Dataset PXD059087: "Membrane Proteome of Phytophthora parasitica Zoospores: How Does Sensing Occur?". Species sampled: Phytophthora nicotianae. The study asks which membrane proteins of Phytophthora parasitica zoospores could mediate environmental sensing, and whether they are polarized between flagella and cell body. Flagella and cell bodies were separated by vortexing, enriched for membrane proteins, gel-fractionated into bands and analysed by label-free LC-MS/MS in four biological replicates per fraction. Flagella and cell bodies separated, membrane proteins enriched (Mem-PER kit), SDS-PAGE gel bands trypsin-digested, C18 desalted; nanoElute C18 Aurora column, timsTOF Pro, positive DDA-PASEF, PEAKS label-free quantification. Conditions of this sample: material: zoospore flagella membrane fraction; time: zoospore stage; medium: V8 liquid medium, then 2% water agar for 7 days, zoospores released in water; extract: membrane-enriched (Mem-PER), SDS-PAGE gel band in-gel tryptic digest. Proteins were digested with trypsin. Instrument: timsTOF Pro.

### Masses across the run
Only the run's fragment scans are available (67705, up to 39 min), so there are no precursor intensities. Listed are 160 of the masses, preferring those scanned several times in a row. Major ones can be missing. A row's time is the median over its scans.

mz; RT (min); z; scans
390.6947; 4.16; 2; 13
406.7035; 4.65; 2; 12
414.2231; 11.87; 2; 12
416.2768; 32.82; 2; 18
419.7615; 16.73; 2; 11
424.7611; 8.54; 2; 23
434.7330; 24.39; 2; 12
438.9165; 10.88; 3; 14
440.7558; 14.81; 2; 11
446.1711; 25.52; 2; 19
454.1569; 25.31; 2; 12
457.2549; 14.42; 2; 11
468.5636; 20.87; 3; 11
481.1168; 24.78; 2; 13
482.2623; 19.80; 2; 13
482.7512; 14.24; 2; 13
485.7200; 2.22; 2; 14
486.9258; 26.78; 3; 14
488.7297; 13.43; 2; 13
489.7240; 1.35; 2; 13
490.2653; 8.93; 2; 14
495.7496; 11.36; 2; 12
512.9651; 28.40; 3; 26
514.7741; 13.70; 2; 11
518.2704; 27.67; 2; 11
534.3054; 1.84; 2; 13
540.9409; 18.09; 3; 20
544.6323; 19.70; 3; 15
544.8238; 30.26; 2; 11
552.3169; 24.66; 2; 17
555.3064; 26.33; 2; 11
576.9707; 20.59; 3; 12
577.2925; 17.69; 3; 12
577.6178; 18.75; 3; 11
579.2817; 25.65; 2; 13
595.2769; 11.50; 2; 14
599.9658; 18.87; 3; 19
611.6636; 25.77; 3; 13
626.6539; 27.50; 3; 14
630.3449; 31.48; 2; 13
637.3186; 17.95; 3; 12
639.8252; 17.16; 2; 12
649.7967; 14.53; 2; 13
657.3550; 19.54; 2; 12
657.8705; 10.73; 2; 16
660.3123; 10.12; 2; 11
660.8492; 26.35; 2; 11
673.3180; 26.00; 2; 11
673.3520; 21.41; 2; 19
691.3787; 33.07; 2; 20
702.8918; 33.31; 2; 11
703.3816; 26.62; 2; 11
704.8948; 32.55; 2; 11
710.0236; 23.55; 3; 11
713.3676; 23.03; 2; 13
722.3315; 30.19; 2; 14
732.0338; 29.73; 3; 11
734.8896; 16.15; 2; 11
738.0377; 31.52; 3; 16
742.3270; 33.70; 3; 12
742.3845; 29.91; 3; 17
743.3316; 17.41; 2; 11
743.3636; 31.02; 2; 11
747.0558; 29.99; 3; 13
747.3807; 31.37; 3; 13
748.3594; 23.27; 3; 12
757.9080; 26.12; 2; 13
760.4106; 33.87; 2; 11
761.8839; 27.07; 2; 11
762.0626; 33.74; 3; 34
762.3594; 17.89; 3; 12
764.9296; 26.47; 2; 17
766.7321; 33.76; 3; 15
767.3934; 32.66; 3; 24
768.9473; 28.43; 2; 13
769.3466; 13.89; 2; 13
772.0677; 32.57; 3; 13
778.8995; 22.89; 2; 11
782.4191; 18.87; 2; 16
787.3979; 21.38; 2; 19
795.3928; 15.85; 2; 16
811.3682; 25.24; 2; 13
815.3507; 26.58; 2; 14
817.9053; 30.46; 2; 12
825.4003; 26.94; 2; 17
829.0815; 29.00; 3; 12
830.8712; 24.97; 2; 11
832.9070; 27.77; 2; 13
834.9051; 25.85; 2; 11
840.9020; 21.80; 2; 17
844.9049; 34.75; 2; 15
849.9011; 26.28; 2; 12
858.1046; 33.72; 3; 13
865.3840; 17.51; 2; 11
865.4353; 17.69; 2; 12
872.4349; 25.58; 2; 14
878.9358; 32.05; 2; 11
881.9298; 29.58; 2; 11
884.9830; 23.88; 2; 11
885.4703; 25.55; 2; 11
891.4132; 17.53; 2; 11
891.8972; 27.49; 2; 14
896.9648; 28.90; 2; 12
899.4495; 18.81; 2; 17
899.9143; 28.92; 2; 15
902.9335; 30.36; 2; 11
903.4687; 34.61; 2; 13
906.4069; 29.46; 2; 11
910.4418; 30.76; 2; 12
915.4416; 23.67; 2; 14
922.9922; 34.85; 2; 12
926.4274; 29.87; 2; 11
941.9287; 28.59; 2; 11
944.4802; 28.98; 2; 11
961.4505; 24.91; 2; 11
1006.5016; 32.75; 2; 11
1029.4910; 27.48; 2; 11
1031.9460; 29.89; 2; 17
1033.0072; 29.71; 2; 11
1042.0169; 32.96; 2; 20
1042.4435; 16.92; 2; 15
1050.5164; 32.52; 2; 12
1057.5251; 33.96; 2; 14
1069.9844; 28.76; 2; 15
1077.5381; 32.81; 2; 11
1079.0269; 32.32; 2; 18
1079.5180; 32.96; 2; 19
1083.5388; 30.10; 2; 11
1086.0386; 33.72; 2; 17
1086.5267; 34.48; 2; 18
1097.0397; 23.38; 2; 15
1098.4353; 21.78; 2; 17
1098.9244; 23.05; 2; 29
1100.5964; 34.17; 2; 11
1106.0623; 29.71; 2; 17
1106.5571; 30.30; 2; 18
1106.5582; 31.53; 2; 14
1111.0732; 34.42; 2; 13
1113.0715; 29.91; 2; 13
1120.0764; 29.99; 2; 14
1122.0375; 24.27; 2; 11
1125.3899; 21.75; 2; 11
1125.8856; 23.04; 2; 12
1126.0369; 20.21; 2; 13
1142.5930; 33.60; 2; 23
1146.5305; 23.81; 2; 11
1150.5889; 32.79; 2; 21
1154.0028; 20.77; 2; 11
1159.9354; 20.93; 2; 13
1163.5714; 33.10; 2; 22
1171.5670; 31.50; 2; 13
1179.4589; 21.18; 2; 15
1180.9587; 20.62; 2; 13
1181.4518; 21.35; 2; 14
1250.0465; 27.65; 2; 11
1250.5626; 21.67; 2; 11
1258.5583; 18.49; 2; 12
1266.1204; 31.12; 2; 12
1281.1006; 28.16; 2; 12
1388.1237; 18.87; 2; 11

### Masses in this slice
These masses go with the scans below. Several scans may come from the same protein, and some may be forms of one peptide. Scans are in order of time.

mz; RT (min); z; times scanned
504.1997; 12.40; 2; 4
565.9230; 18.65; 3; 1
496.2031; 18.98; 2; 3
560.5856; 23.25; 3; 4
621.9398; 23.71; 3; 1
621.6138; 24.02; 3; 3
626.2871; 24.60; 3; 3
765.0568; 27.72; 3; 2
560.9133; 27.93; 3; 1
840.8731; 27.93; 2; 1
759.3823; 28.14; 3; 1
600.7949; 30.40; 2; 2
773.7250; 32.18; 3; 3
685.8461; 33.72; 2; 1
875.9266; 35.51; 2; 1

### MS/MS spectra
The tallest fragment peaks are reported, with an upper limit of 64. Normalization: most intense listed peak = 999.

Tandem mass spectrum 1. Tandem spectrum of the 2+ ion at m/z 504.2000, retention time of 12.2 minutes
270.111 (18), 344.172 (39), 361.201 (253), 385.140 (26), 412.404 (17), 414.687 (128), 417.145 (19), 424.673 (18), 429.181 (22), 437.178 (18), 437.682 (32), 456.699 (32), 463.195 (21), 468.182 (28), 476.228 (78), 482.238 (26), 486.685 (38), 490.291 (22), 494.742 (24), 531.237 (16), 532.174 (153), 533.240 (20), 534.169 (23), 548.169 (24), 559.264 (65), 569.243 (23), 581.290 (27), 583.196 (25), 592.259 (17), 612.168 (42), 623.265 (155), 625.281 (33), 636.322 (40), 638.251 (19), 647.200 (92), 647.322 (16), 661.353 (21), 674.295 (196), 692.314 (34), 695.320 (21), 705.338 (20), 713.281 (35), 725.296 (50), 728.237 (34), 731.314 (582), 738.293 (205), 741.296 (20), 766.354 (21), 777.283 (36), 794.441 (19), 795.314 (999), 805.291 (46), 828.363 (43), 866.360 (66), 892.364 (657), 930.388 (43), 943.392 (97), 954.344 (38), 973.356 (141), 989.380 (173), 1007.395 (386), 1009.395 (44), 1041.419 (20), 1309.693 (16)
Candidate: DPGDM(ox)DWR (confidence 99%)
Fragment assignments:
270.111 18 b3
344.172 39 y2-17
361.201 253 y2
385.140 26 b4
412.404 17 none
414.687 128 none
417.145 19 internal PGDM(ox)
424.673 18 none
429.181 22 none
437.178 18 none
437.682 32 y7-18^2
456.699 32 none
463.195 21 none
468.182 28 none
476.228 78 y3
482.238 26 none
486.685 38 none
490.291 22 none
494.742 24 none
531.237 16 none
532.174 153 b5
533.240 20 none
534.169 23 none
548.169 24 none
559.264 65 y4-64
569.243 23 none
581.290 27 none
583.196 25 none
592.259 17 none
612.168 42 none
623.265 155 y4
625.281 33 none
636.322 40 none
638.251 19 none
647.200 92 b6
647.322 16 none
661.353 21 none
674.295 196 y5-64
692.314 34 none
695.320 21 none
705.338 20 none
713.281 35 none
725.296 50 none
728.237 34 none
731.314 582 y6-64
738.293 205 y5
741.296 20 none
766.354 21 none
777.283 36 none
794.441 19 none
795.314 999 y6
805.291 46 none
828.363 43 none
866.360 66 none
892.364 657 y7
930.388 43 none
943.392 97 none
954.344 38 none
973.356 141 none
989.380 173 none
1007.395 386 parent
1009.395 44 none
1041.419 20 none
1309.693 16 none

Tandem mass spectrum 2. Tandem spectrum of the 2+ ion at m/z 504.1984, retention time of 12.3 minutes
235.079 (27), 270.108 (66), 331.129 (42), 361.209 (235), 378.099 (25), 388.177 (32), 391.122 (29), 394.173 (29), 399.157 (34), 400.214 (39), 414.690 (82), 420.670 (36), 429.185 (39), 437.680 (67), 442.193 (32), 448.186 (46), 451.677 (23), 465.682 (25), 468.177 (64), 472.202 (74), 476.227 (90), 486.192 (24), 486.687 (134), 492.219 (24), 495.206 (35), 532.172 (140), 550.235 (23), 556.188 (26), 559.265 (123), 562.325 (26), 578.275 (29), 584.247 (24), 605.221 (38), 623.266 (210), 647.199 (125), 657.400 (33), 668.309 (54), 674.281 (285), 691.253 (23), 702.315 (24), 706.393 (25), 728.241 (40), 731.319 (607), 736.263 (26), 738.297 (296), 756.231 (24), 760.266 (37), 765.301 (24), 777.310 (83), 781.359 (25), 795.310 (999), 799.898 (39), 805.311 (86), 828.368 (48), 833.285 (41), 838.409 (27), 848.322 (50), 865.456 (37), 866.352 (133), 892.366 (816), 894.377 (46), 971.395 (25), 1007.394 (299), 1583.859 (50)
Same precursor as scan 1 and at about the same time. The peaks in common include scan 1's b3, b5, b6, y3, y4, y5, y6 and y7.
Candidate: DPGDM(ox)DWR (confidence 99%)
Fragment assignments:
235.079 27 none
270.108 66 b3
331.129 42 none
361.209 235 none
378.099 25 internal DM(ox)D
388.177 32 none
391.122 29 none
394.173 29 none
399.157 34 none
400.214 39 none
414.690 82 none
420.670 36 none
429.185 39 none
437.680 67 y7-18^2
442.193 32 none
448.186 46 none
451.677 23 none
465.682 25 none
468.177 64 b5-64
472.202 74 parent-64^2
476.227 90 y3
486.192 24 none
486.687 134 none
492.219 24 none
495.206 35 none
532.172 140 b5
550.235 23 none
556.188 26 none
559.265 123 y4-64
562.325 26 none
578.275 29 none
584.247 24 none
605.221 38 none
623.266 210 y4
647.199 125 b6
657.400 33 none
668.309 54 none
674.281 285 none
691.253 23 none
702.315 24 none
706.393 25 none
728.241 40 none
731.319 607 none
736.263 26 none
738.297 296 y5
756.231 24 none
760.266 37 none
765.301 24 none
777.310 83 y6-18
781.359 25 none
795.310 999 y6
799.898 39 none
805.311 86 none
828.368 48 y7-64
833.285 41 b7
838.409 27 none
848.322 50 none
865.456 37 none
866.352 133 none
892.366 816 y7
894.377 46 none
971.395 25 none
1007.394 299 parent
1583.859 50 none

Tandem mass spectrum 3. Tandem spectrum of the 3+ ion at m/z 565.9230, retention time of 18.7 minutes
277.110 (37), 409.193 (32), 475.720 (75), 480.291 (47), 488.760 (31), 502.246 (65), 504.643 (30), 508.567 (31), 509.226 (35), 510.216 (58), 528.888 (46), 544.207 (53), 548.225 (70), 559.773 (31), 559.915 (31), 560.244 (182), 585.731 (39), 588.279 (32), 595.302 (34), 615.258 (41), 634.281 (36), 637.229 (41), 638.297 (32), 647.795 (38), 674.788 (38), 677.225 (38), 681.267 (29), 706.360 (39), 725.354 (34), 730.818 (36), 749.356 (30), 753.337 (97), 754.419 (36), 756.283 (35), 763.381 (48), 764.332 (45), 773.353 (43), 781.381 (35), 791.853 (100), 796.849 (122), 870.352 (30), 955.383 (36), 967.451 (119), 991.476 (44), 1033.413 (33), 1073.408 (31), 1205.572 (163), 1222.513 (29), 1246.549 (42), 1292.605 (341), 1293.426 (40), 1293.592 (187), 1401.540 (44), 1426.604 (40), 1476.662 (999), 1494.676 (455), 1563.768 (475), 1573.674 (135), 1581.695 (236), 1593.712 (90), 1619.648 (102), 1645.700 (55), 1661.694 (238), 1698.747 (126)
Candidate: NSW(ox)STHWGEDGYIK (confidence 85%)
Fragment assignments:
277.110 37 none
409.193 32 none
475.720 75 y8-17^2
480.291 47 y4
488.760 31 none
502.246 65 none
504.643 30 none
508.567 31 none
509.226 35 none
510.216 58 internal HWGE
528.888 46 none
544.207 53 none
548.225 70 none
559.773 31 none
559.915 31 parent-18^3
560.244 182 parent-17^3
585.731 39 none
588.279 32 none
595.302 34 y5
615.258 41 none
634.281 36 none
637.229 41 none
638.297 32 y11-17^2
647.795 38 none
674.788 38 none
677.225 38 none
681.267 29 none
706.360 39 y6-18
725.354 34 none
730.818 36 none
749.356 30 none
753.337 97 none
754.419 36 none
756.283 35 none
763.381 48 y7-18
764.332 45 y7-17
773.353 43 none
781.381 35 y7
791.853 100 none
796.849 122 none
870.352 30 none
955.383 36 b8-17
967.451 119 y8
991.476 44 none
1033.413 33 none
1073.408 31 none
1205.572 163 y10
1222.513 29 none
1246.549 42 none
1292.605 341 y11
1293.426 40 none
1293.592 187 none
1401.540 44 none
1426.604 40 none
1476.662 999 y12-18
1494.676 455 y12
1563.768 475 none
1573.674 135 none
1581.695 236 y13
1593.712 90 none
1619.648 102 none
1645.700 55 none
1661.694 238 none
1698.747 126 none

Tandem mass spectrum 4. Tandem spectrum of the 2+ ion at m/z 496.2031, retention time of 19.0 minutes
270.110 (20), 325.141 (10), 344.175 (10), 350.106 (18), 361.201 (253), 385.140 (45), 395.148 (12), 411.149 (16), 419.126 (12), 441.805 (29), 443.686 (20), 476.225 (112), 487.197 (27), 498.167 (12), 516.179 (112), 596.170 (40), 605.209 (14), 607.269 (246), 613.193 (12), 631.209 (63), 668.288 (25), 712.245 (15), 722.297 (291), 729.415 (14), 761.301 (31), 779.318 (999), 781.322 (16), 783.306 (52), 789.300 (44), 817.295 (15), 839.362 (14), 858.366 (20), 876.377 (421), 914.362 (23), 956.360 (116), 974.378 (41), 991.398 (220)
Compared with scan 2, this peptide measures about 15.99 Da lighter. Shared peaks include that scan's b3 and y3. Moved by the same mass: that scan's b5 to 516.179, b6 to 631.209, b7 to 817.295, y4 to 607.269, y5 to 722.297.
Candidate: DPGDMDWR (confidence 99%)
Fragment assignments:
270.110 20 b3
325.141 10 none
344.175 10 y2-17
350.106 18 none
361.201 253 y2
385.140 45 b4
395.148 12 none
411.149 16 none
419.126 12 internal GDMD
441.805 29 none
443.686 20 none
476.225 112 y3
487.197 27 parent-18^2
498.167 12 b5-18
516.179 112 b5
596.170 40 none
605.209 14 none
607.269 246 y4
613.193 12 b6-18
631.209 63 b6
668.288 25 none
712.245 15 none
722.297 291 y5
729.415 14 none
761.301 31 y6-18
779.318 999 y6
781.322 16 none
783.306 52 none
789.300 44 none
817.295 15 b7
839.362 14 none
858.366 20 y7-18
876.377 421 y7
914.362 23 none
956.360 116 none
974.378 41 none
991.398 220 parent

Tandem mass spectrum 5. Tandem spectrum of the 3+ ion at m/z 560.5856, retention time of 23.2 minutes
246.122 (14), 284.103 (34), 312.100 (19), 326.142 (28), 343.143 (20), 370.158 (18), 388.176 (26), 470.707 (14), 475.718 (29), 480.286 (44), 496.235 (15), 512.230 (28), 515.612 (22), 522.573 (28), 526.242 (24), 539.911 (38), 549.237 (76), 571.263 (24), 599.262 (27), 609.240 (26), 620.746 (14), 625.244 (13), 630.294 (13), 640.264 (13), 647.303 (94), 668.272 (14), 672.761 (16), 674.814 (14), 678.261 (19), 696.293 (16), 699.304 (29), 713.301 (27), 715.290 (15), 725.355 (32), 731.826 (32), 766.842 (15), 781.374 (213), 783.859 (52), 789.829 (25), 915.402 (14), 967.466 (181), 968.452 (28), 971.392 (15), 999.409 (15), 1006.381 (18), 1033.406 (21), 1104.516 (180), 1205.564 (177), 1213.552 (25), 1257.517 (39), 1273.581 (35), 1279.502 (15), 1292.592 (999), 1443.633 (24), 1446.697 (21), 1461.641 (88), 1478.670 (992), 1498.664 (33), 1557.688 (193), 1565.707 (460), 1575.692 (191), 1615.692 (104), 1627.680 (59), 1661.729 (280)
Compared with scan 3, the neutral mass is about 16.01 Da lighter. Shared peaks include that scan's y4, y7, y8, y10 and y11. Shifted by that mass: scan 3's y12 to 1478.670, y13 to 1565.707.
Candidate: NSWSTHWGEDGYIK (confidence 99%)
Fragment assignments:
246.122 14 none
284.103 34 none
312.100 19 none
326.142 28 none
343.143 20 none
370.158 18 b3-18
388.176 26 none
470.707 14 none
475.718 29 y8-17^2
480.286 44 y4
496.235 15 none
512.230 28 internal WSTH
515.612 22 none
522.573 28 y13^3
526.242 24 none
539.911 38 none
549.237 76 none
571.263 24 none
599.262 27 none
609.240 26 none
620.746 14 b11-17^2
625.244 13 none
630.294 13 none
640.264 13 none
647.303 94 none
668.272 14 none
672.761 16 none
674.814 14 none
678.261 19 none
696.293 16 none
699.304 29 none
713.301 27 b6
715.290 15 none
725.355 32 none
731.826 32 none
766.842 15 none
781.374 213 y7
783.859 52 none
789.829 25 none
915.402 14 none
967.466 181 y8
968.452 28 none
971.392 15 none
999.409 15 none
1006.381 18 none
1033.406 21 none
1104.516 180 y9
1205.564 177 y10
1213.552 25 none
1257.517 39 b11
1273.581 35 none
1279.502 15 none
1292.592 999 y11
1443.633 24 none
1446.697 21 none
1461.641 88 y12-17
1478.670 992 y12
1498.664 33 none
1557.688 193 none
1565.707 460 y13
1575.692 191 none
1615.692 104 none
1627.680 59 none
1661.729 280 none

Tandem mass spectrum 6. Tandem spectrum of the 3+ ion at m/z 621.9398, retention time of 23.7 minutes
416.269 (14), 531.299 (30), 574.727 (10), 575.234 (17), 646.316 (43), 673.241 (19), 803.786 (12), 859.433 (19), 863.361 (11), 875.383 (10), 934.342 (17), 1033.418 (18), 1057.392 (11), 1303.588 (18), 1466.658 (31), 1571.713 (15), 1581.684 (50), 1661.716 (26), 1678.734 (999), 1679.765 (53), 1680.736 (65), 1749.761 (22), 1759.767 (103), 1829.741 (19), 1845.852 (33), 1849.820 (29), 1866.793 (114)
Candidate: NAPDYC(cam)HFNVDN(deam)AIGR (confidence 98%)
Fragment assignments:
416.269 14 y4
531.299 30 y5
574.727 10 none
575.234 17 none
646.316 43 y6
673.241 19 internal PDYC(cam)H
803.786 12 none
859.433 19 y8
863.361 11 none
875.383 10 y15^2
934.342 17 none
1033.418 18 none
1057.392 11 none
1303.588 18 y11
1466.658 31 y12
1571.713 15 none
1581.684 50 y13
1661.716 26 y14-17
1678.734 999 y14
1679.765 53 none
1680.736 65 none
1749.761 22 y15
1759.767 103 none
1829.741 19 none
1845.852 33 none
1849.820 29 none
1866.793 114 none

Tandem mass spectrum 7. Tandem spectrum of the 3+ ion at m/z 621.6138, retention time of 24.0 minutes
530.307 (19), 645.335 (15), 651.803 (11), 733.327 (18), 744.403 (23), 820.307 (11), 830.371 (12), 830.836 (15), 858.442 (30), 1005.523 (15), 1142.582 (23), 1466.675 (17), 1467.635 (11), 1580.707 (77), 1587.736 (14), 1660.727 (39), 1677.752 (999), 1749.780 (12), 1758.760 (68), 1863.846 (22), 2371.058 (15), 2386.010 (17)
Compared with scan 6, the neutral mass is about 0.98 Da lighter. Shifted by that mass: that scan's y6 to 645.335, y8 to 858.442, y13 to 1580.707, y14 to 1677.752.
Candidate: NAPDYC(cam)HFNVDNAIGR (confidence 99%)
Fragment assignments:
530.307 19 y5
645.335 15 y6
651.803 11 y11^2
733.327 18 y12^2
744.403 23 y7
820.307 11 internal PDYC(cam)HF
830.371 12 y14-18^2
830.836 15 none
858.442 30 y8
1005.523 15 y9
1142.582 23 y10
1466.675 17 none
1467.635 11 none
1580.707 77 y13
1587.736 14 none
1660.727 39 y14-17
1677.752 999 y14
1749.780 12 none
1758.760 68 none
1863.846 22 none
2371.058 15 none
2386.010 17 none

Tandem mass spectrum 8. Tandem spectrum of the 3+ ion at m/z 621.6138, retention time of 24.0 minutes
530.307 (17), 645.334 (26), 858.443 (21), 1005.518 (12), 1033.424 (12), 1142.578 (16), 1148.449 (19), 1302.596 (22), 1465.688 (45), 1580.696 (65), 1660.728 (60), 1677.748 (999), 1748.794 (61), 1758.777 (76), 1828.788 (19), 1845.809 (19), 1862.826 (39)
The same precursor as scan 7 and at about the same time. The peaks in common include scan 7's y5, y6, y8, y9, y10, y13 and y14.
Candidate: NAPDYC(cam)HFNVDNAIGR (confidence 99%)
Fragment assignments:
530.307 17 y5
645.334 26 y6
858.443 21 y8
1005.518 12 y9
1033.424 12 none
1142.578 16 y10
1148.449 19 none
1302.596 22 y11
1465.688 45 y12
1580.696 65 y13
1660.728 60 y14-17
1677.748 999 y14
1748.794 61 y15
1758.777 76 none
1828.788 19 none
1845.809 19 none
1862.826 39 parent

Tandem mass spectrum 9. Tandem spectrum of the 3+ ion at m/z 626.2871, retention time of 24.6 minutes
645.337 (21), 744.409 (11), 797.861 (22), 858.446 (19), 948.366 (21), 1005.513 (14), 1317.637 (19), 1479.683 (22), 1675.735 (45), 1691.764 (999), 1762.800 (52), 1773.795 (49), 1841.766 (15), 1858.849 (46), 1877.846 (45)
Against scan 7, this peptide measures about 14.02 Da heavier. Recurring here: scan 7's y6, y7, y8 and y9. Shifted by that mass: scan 7's y14 to 1691.764.
Candidate: NAPDYC(pam)HFNVDNAIGR (confidence 70%)
Fragment assignments:
645.337 21 y6
744.409 11 y7
797.861 22 y13^2
858.446 19 y8
948.366 21 none
1005.513 14 y9
1317.637 19 none
1479.683 22 y12
1675.735 45 none
1691.764 999 y14
1762.800 52 y15
1773.795 49 none
1841.766 15 none
1858.849 46 none
1877.846 45 none

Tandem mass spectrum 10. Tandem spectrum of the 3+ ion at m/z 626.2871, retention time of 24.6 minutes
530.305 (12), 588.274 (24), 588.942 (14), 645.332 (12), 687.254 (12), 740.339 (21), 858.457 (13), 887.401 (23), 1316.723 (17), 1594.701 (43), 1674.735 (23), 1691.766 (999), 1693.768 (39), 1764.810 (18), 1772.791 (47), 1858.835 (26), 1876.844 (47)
Candidate: NAPDYC(pam)HFNVDNAIGR (confidence 35%)
Fragment assignments:
530.305 12 y5
588.274 24 y15^3
588.942 14 none
645.332 12 y6
687.254 12 internal PDYC(pam)H
740.339 21 y12^2
858.457 13 y8
887.401 23 none
1316.723 17 none
1594.701 43 y13
1674.735 23 y14-17
1691.766 999 y14
1693.768 39 none
1764.810 18 none
1772.791 47 none
1858.835 26 none
1876.844 47 parent

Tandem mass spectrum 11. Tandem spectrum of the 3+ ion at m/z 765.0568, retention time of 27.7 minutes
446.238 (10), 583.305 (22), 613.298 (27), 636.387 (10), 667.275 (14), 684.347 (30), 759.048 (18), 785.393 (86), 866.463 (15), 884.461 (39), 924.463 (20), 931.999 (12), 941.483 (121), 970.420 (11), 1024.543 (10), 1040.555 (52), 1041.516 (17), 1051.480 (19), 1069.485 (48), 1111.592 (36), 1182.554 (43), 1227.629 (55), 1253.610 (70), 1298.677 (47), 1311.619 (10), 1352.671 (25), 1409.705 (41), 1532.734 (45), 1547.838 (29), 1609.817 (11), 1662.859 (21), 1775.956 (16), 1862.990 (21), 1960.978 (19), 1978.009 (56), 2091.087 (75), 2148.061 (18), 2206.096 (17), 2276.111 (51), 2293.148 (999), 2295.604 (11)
Candidate: SDLDSLDHSVLAVGVTTHNGQK (confidence 99%)
Fragment assignments:
446.238 10 y4
583.305 22 y5
613.298 27 none
636.387 10 none
667.275 14 none
684.347 30 y6
759.048 18 parent-18^3
785.393 86 y7
866.463 15 y8-18
884.461 39 y8
924.463 20 b18^2
931.999 12 y18^2
941.483 121 y9
970.420 11 b9
1024.543 10 none
1040.555 52 y10
1041.516 17 none
1051.480 19 b10-18
1069.485 48 b10
1111.592 36 y11
1182.554 43 b11
1227.629 55 none
1253.610 70 b12
1298.677 47 none
1311.619 10 none
1352.671 25 b13
1409.705 41 b14
1532.734 45 none
1547.838 29 y15
1609.817 11 b16
1662.859 21 y16
1775.956 16 y17
1862.990 21 y18
1960.978 19 y19-17
1978.009 56 y19
2091.087 75 y20
2148.061 18 none
2206.096 17 y21
2276.111 51 none
2293.148 999 parent
2295.604 11 none

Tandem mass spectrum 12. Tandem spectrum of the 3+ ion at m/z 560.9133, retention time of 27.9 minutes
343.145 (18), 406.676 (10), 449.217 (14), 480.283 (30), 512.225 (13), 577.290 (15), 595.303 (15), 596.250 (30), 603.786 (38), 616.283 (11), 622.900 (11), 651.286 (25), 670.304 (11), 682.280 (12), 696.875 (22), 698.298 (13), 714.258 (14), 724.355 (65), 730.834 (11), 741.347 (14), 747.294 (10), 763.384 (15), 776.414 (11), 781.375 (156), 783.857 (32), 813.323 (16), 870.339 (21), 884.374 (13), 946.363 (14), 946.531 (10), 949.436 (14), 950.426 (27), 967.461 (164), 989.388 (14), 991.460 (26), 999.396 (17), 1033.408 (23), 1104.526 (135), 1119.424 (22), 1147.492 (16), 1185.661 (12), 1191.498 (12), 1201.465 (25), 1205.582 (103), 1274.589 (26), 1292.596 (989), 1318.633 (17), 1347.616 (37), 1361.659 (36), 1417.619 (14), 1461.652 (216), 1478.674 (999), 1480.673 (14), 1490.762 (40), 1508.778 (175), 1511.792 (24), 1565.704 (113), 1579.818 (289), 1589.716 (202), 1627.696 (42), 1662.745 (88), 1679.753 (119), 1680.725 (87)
Compared with scan 5, the neutral mass is about 0.98 Da heavier. Recurring here: that scan's y4, y7, y8, y9, y10, y11, y12 and y13.
Candidate: N(deam)SWSTHWGEDGYIK (confidence 75%); or NSWSTHWGEDGYIK with an M+1 precursor (confidence 5%)
Fragment assignments, assuming the first:
343.145 18 none
406.676 10 none
449.217 14 none
480.283 30 y4
512.225 13 internal WSTH
577.290 15 y5-18
595.303 15 y5
596.250 30 none
603.786 38 none
616.283 11 none
622.900 11 none
651.286 25 none
670.304 11 none
682.280 12 none
696.875 22 none
698.298 13 none
714.258 14 none
724.355 65 y6
730.834 11 y12-18^2
741.347 14 none
747.294 10 none
763.384 15 none
776.414 11 none
781.375 156 y7
783.857 32 none
813.323 16 none
870.339 21 none
884.374 13 none
946.363 14 none
946.531 10 none
949.436 14 y8-18
950.426 27 y8-17
967.461 164 y8
989.388 14 none
991.460 26 none
999.396 17 none
1033.408 23 none
1104.526 135 y9
1119.424 22 none
1147.492 16 none
1185.661 12 none
1191.498 12 none
1201.465 25 b10
1205.582 103 y10
1274.589 26 y11-18
1292.596 989 y11
1318.633 17 none
1347.616 37 none
1361.659 36 none
1417.619 14 none
1461.652 216 y12-17
1478.674 999 y12
1480.673 14 none
1490.762 40 none
1508.778 175 none
1511.792 24 none
1565.704 113 y13
1579.818 289 none
1589.716 202 none
1627.696 42 none
1662.745 88 none
1679.753 119 none
1680.725 87 parent

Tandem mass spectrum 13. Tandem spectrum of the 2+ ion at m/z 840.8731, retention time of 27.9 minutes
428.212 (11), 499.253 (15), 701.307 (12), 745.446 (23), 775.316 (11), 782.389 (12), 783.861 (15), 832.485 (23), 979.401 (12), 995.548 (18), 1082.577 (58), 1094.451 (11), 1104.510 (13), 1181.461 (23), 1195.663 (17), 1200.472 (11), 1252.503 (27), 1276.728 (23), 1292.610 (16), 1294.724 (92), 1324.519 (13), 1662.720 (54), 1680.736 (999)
Candidate: NSWSTHWGEDGYIK with an M+1 precursor (confidence 50%); or N(deam)SWSTHWGEDGYIK (confidence 5%)
Fragment assignments, assuming the first:
428.212 11 none
499.253 15 none
701.307 12 none
745.446 23 none
775.316 11 none
782.389 12 none
783.861 15 none
832.485 23 none
979.401 12 none
995.548 18 none
1082.577 58 none
1094.451 11 none
1104.510 13 y9
1181.461 23 none
1195.663 17 none
1200.472 11 b10
1252.503 27 none
1276.728 23 none
1292.610 16 y11
1294.724 92 none
1324.519 13 none
1662.720 54 none
1680.736 999 none

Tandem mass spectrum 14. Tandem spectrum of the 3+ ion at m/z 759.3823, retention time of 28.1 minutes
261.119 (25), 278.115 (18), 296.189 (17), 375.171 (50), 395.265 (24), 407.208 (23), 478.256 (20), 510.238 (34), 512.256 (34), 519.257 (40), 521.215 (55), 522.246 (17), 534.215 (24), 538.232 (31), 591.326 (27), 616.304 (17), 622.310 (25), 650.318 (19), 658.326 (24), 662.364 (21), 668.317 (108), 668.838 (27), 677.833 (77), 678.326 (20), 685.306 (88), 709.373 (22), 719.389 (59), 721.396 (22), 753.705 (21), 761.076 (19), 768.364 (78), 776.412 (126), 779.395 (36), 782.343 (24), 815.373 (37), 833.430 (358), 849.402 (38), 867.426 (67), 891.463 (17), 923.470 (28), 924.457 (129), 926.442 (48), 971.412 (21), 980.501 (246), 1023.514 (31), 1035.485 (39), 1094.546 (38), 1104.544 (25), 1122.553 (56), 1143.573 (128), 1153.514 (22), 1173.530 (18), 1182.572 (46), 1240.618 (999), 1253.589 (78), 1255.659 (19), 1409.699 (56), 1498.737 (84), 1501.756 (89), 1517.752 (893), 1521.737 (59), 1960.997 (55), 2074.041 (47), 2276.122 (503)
Candidate: no reliable match

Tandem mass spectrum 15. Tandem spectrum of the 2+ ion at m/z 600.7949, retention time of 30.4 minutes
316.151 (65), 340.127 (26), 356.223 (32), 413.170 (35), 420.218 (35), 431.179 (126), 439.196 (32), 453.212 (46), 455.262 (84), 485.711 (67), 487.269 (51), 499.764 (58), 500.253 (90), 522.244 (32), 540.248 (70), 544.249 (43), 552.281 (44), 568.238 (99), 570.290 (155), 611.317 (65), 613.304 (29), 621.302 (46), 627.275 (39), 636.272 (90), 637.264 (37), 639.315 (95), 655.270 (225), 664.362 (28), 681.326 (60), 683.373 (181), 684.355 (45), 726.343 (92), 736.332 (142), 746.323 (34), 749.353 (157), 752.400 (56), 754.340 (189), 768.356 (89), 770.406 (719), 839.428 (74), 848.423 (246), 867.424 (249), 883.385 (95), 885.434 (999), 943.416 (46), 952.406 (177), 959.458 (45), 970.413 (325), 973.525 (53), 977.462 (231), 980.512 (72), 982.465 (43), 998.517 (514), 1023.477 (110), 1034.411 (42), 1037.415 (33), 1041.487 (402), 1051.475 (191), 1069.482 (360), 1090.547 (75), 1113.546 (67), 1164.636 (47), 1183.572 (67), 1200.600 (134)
Relative to scan 11, this peptide measures about 1092.57 Da lighter. Shared peaks include that scan's b9 and b10. Moved by the same mass: scan 11's y15 to 455.262 (y4 here), y16 to 570.290 (y5 here), y17 to 683.373 (y6 here), y18 to 770.406 (y7 here), y19 to 885.434 (y8 here).
Candidate: SDLDSLDHSVL (confidence 99%)
Fragment assignments:
316.151 65 b3
340.127 26 internal DHS
356.223 32 none
413.170 35 b4-18
420.218 35 none
431.179 126 b4
439.196 32 internal DHSV
453.212 46 internal SLDH
455.262 84 y4
485.711 67 b9^2
487.269 51 none
499.764 58 y9^2
500.253 90 none
522.244 32 none
540.248 70 none
544.249 43 none
552.281 44 y5-18
568.238 99 none
570.290 155 y5
611.317 65 none
613.304 29 none
621.302 46 none
627.275 39 none
636.272 90 none
637.264 37 none
639.315 95 none
655.270 225 none
664.362 28 none
681.326 60 none
683.373 181 y6
684.355 45 none
726.343 92 none
736.332 142 none
746.323 34 b7
749.353 157 none
752.400 56 y7-18
754.340 189 none
768.356 89 none
770.406 719 y7
839.428 74 none
848.423 246 none
867.424 249 y8-18
883.385 95 b8
885.434 999 y8
943.416 46 none
952.406 177 b9-18
959.458 45 none
970.413 325 b9
973.525 53 none
977.462 231 none
980.512 72 y9-18
982.465 43 none
998.517 514 y9
1023.477 110 none
1034.411 42 none
1037.415 33 none
1041.487 402 a10
1051.475 191 b10-18
1069.482 360 b10
1090.547 75 none
1113.546 67 y10
1164.636 47 none
1183.572 67 none
1200.600 134 none

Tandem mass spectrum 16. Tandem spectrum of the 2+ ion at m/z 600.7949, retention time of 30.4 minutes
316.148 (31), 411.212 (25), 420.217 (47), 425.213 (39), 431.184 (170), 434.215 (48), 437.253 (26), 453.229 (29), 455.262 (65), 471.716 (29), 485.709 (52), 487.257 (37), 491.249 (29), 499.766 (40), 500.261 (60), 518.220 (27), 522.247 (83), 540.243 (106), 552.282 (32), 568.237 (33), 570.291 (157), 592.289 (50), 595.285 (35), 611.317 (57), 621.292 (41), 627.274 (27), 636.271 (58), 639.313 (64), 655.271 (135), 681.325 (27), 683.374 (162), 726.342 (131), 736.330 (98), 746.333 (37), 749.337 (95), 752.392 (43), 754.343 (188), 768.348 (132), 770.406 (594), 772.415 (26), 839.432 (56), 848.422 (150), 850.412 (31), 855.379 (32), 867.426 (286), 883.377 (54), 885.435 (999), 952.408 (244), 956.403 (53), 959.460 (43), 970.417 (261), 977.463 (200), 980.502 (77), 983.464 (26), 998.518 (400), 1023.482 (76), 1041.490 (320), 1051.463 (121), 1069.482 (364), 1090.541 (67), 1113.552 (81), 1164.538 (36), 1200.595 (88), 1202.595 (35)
The same precursor as scan 15 and at about the same time. The peaks in common include scan 15's y4, y5, y6, y7, y8, y9, y9^2 and y10.
Candidate: SDLDSLDHSVL (confidence 99%)
Fragment assignments:
316.148 31 b3
411.212 25 none
420.217 47 none
425.213 39 none
431.184 170 b4
434.215 48 y8-18^2
437.253 26 y4-18
453.229 29 none
455.262 65 y4
471.716 29 none
485.709 52 b9^2
487.257 37 none
491.249 29 none
499.766 40 y9^2
500.261 60 none
518.220 27 none
522.247 83 none
540.243 106 none
552.282 32 y5-18
568.237 33 none
570.291 157 y5
592.289 50 parent-17^2
595.285 35 none
611.317 57 none
621.292 41 none
627.274 27 none
636.271 58 none
639.313 64 none
655.271 135 none
681.325 27 none
683.374 162 y6
726.342 131 none
736.330 98 none
746.333 37 b7
749.337 95 none
752.392 43 y7-18
754.343 188 none
768.348 132 none
770.406 594 y7
772.415 26 none
839.432 56 none
848.422 150 none
850.412 31 none
855.379 32 none
867.426 286 y8-18
883.377 54 b8
885.435 999 y8
952.408 244 b9-18
956.403 53 none
959.460 43 none
970.417 261 b9
977.463 200 none
980.502 77 y9-18
983.464 26 none
998.518 400 y9
1023.482 76 none
1041.490 320 a10
1051.463 121 b10-18
1069.482 364 b10
1090.541 67 none
1113.552 81 y10
1164.538 36 none
1200.595 88 none
1202.595 35 none

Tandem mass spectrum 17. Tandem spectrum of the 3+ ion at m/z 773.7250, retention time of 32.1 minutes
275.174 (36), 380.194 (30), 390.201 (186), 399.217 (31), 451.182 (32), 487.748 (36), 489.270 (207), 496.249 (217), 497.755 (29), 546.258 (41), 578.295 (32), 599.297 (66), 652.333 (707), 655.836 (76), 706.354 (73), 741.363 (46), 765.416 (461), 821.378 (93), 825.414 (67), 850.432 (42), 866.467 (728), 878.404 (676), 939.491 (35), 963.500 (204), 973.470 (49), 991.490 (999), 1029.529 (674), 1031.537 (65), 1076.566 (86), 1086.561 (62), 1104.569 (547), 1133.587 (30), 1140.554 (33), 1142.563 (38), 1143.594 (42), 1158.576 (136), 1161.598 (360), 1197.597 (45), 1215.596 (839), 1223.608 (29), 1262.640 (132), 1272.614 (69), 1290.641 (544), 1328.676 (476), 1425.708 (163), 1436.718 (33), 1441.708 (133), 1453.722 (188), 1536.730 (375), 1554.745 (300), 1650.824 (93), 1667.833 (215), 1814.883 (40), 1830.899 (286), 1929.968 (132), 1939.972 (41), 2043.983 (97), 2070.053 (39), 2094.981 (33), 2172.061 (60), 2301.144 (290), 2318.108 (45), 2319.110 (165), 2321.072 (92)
Candidate: LHEPTQDGLLGEYTLYVDQK (confidence 99%)
Fragment assignments:
275.174 36 y2
380.194 30 b3
390.201 186 y3
399.217 31 none
451.182 32 internal GEYT
487.748 36 none
489.270 207 y4
496.249 217 b9^2
497.755 29 none
546.258 41 none
578.295 32 b5
599.297 66 y10-18^2
652.333 707 y5
655.836 76 y11-18^2
706.354 73 b6
741.363 46 none
765.416 461 y6
821.378 93 b7
825.414 67 b15-18^2
850.432 42 none
866.467 728 y7
878.404 676 b8
939.491 35 none
963.500 204 a9
973.470 49 b9-18
991.490 999 b9
1029.529 674 y8
1031.537 65 none
1076.566 86 none
1086.561 62 b10-18
1104.569 547 b10
1133.587 30 none
1140.554 33 y9-18
1142.563 38 none
1143.594 42 b11-18
1158.576 136 y9
1161.598 360 b11
1197.597 45 y10-18
1215.596 839 y10
1223.608 29 none
1262.640 132 a12
1272.614 69 b12-18
1290.641 544 b12
1328.676 476 y11
1425.708 163 none
1436.718 33 none
1441.708 133 none
1453.722 188 none
1536.730 375 b14-18
1554.745 300 b14
1650.824 93 b15-17
1667.833 215 b15
1814.883 40 none
1830.899 286 b16
1929.968 132 b17
1939.972 41 y17
2043.983 97 none
2070.053 39 none
2094.981 33 none
2172.061 60 none
2301.144 290 none
2318.108 45 none
2319.110 165 none
2321.072 92 none

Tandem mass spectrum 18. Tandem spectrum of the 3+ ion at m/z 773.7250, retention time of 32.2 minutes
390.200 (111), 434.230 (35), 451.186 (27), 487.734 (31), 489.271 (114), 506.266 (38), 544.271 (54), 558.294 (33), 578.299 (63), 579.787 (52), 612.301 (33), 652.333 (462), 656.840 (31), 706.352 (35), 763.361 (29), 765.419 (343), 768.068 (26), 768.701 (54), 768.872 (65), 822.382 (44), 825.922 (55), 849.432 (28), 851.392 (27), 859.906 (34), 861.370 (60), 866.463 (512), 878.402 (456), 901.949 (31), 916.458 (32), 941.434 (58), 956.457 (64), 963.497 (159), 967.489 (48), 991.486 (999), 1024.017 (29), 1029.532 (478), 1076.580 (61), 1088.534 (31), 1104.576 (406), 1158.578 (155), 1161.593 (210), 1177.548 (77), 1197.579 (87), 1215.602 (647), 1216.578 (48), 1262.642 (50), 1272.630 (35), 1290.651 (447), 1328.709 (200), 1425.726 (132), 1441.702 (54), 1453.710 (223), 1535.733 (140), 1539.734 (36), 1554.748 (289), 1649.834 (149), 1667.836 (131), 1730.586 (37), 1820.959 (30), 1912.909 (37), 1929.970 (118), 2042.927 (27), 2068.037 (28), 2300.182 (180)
The same precursor as scan 17 and at about the same time. The peaks in common include scan 17's y3, y4, y5, y6, y7, y8, y9 and y10.
Candidate: LHEPTQDGLLGEYTLYVDQK (confidence 99%)
Fragment assignments:
390.200 111 y3
434.230 35 none
451.186 27 internal GEYT
487.734 31 b9-17^2
489.271 114 y4
506.266 38 y8-18^2
544.271 54 b10-17^2
558.294 33 none
578.299 63 b5
579.787 52 y9^2
612.301 33 internal PTQDGL
652.333 462 y5
656.840 31 none
706.352 35 b6
763.361 29 none
765.419 343 y6
768.068 26 none
768.701 54 none
768.872 65 b14-18^2
822.382 44 none
825.922 55 b15-17^2
849.432 28 y7-17
851.392 27 none
859.906 34 none
861.370 60 b8-17
866.463 512 y7
878.402 456 b8
901.949 31 none
916.458 32 none
941.434 58 none
956.457 64 none
963.497 159 a9
967.489 48 none
991.486 999 b9
1024.017 29 none
1029.532 478 y8
1076.580 61 a10
1088.534 31 none
1104.576 406 b10
1158.578 155 y9
1161.593 210 b11
1177.548 77 none
1197.579 87 y10-18
1215.602 647 y10
1216.578 48 none
1262.642 50 a12
1272.630 35 b12-18
1290.651 447 b12
1328.709 200 none
1425.726 132 none
1441.702 54 none
1453.710 223 b13
1535.733 140 none
1539.734 36 none
1554.748 289 b14
1649.834 149 b15-18
1667.836 131 b15
1730.586 37 none
1820.959 30 none
1912.909 37 b17-17
1929.970 118 b17
2042.927 27 none
2068.037 28 none
2300.182 180 none

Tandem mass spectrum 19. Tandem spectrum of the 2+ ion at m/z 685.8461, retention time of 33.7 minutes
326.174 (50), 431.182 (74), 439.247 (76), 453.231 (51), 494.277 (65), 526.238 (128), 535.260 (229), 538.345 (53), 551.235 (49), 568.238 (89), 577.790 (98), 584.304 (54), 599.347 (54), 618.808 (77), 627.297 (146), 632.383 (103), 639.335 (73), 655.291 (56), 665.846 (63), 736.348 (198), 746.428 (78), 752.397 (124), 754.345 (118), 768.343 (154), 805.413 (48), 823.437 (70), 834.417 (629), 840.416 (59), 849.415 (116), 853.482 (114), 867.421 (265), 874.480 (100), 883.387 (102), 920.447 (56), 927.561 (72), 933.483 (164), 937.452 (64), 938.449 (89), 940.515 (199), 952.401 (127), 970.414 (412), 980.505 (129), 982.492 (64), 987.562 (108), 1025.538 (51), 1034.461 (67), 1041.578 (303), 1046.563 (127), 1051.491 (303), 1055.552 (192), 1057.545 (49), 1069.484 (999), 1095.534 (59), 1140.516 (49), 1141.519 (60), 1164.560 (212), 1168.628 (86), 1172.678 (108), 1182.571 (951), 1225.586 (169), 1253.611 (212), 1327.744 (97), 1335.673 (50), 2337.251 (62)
Compared with scan 15, the neutral mass is about 170.10 Da heavier. The peaks in common include scan 15's b4, b8, b9 and b10. Moved by the same mass: scan 15's y6 to 853.482 (y8 here), y7 to 940.515 (y9 here), y8 to 1055.552 (y10 here), y9 to 1168.628 (y11 here).
Candidate: SDLDSLDHSVLAV (confidence 99%)
Fragment assignments:
326.174 50 none
431.182 74 b4
439.247 76 none
453.231 51 none
494.277 65 none
526.238 128 b10-18^2
535.260 229 none
538.345 53 none
551.235 49 none
568.238 89 none
577.790 98 none
584.304 54 none
599.347 54 none
618.808 77 none
627.297 146 none
632.383 103 none
639.335 73 none
655.291 56 none
665.846 63 none
736.348 198 none
746.428 78 none
752.397 124 none
754.345 118 none
768.343 154 none
805.413 48 none
823.437 70 none
834.417 629 none
840.416 59 none
849.415 116 none
853.482 114 y8
867.421 265 none
874.480 100 none
883.387 102 b8
920.447 56 none
927.561 72 none
933.483 164 none
937.452 64 none
938.449 89 none
940.515 199 y9
952.401 127 b9-18
970.414 412 b9
980.505 129 none
982.492 64 none
987.562 108 none
1025.538 51 none
1034.461 67 none
1041.578 303 none
1046.563 127 none
1051.491 303 none
1055.552 192 y10
1057.545 49 none
1069.484 999 b10
1095.534 59 none
1140.516 49 none
1141.519 60 none
1164.560 212 b11-18
1168.628 86 y11
1172.678 108 none
1182.571 951 b11
1225.586 169 none
1253.611 212 b12
1327.744 97 none
1335.673 50 none
2337.251 62 none

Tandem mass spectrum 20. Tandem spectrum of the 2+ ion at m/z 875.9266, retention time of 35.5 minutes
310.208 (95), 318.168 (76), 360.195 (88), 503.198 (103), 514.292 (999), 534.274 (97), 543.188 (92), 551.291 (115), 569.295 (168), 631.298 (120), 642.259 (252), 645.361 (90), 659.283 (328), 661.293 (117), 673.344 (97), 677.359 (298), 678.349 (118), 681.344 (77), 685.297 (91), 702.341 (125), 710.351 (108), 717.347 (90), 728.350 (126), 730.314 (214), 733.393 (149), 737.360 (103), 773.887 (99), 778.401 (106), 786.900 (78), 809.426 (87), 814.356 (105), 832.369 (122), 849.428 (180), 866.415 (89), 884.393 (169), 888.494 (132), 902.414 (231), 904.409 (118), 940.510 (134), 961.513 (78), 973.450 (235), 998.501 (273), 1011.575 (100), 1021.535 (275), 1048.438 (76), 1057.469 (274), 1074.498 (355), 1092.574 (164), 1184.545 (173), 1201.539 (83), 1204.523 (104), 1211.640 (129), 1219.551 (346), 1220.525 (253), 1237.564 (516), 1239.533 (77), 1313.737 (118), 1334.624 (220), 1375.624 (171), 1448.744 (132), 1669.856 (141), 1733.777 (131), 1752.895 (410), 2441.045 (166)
Candidate: DNLC(cam)GVATAATYPVLAD (confidence 99%)
Fragment assignments:
310.208 95 none
318.168 76 y3
360.195 88 internal YPV
503.198 103 b4
514.292 999 y5
534.274 97 none
543.188 92 b5-17
551.291 115 none
569.295 168 none
631.298 120 none
642.259 252 b6-17
645.361 90 none
659.283 328 b6
661.293 117 none
673.344 97 none
677.359 298 y6
678.349 118 none
681.344 77 none
685.297 91 none
702.341 125 none
710.351 108 none
717.347 90 none
728.350 126 none
730.314 214 b7
733.393 149 none
737.360 103 none
773.887 99 none
778.401 106 y7
786.900 78 none
809.426 87 none
814.356 105 b8-17
832.369 122 none
849.428 180 y8
866.415 89 none
884.393 169 b9-18
888.494 132 none
902.414 231 b9
904.409 118 none
940.510 134 none
961.513 78 none
973.450 235 b10
998.501 273 none
1011.575 100 none
1021.535 275 y10
1048.438 76 none
1057.469 274 b11-17
1074.498 355 b11
1092.574 164 y11
1184.545 173 none
1201.539 83 none
1204.523 104 none
1211.640 129 none
1219.551 346 b12-18
1220.525 253 b12-17
1237.564 516 b12
1239.533 77 none
1313.737 118 none
1334.624 220 b13
1375.624 171 none
1448.744 132 none
1669.856 141 none
1733.777 131 none
1752.895 410 none
2441.045 166 none

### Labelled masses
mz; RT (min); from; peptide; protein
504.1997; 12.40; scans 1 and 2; DPGDM(ox)DWR; Counting factor associated protein D (A0A0W8BX39)
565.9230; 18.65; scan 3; NSW(ox)STHWGEDGYIK; Counting factor associated protein D (A0A0W8BX39)
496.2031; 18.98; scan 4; DPGDMDWR; Counting factor associated protein D (A0A0W8BX39)
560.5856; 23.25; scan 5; NSWSTHWGEDGYIK; Counting factor associated protein D (A0A0W8BX39)
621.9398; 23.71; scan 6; NAPDYC(cam)HFNVDN(deam)AIGR; Counting factor associated protein D (A0A0W8BX39)
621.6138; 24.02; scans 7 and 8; NAPDYC(cam)HFNVDNAIGR; Counting factor associated protein D (A0A0W8BX39)
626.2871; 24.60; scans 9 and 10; NAPDYC(pam)HFNVDNAIGR (uncertain); Counting factor associated protein D (A0A0W8BX39), if the peptide is right
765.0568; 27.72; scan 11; SDLDSLDHSVLAVGVTTHNGQK; Counting factor associated protein D (A0A0W8BX39)
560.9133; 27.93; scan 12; N(deam)SWSTHWGEDGYIK (uncertain); Counting factor associated protein D (A0A0W8BX39), if the peptide is right
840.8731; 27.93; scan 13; NSWSTHWGEDGYIK with an M+1 precursor (only a guess); Counting factor associated protein D (A0A0W8BX39), if the peptide is right
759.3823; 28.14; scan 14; unlabelled; -
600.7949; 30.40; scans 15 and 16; SDLDSLDHSVL; Counting factor associated protein D (A0A0W8BX39)
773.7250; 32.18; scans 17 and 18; LHEPTQDGLLGEYTLYVDQK; Counting factor associated protein D (A0A0W8BX39)
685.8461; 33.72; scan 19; SDLDSLDHSVLAV; Counting factor associated protein D (A0A0W8BX39)
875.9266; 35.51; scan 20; DNLC(cam)GVATAATYPVLAD; Counting factor associated protein D (A0A0W8BX39)

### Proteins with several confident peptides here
- Scans 1, 2, 3, 4, 5, 6, 7, 8, 11, 15, 16, 17, 18, 19 and 20: 8 peptides of Counting factor associated protein D (AM587_10008143, A0A0W8BX39). These scans cover residues 1165-1184, 1351-1358, 1444-1459, 1508-1529, 1535-1548 and 1553-1569 of its 1569 residues. Scans 9, 10, 12 and 13 may belong here too.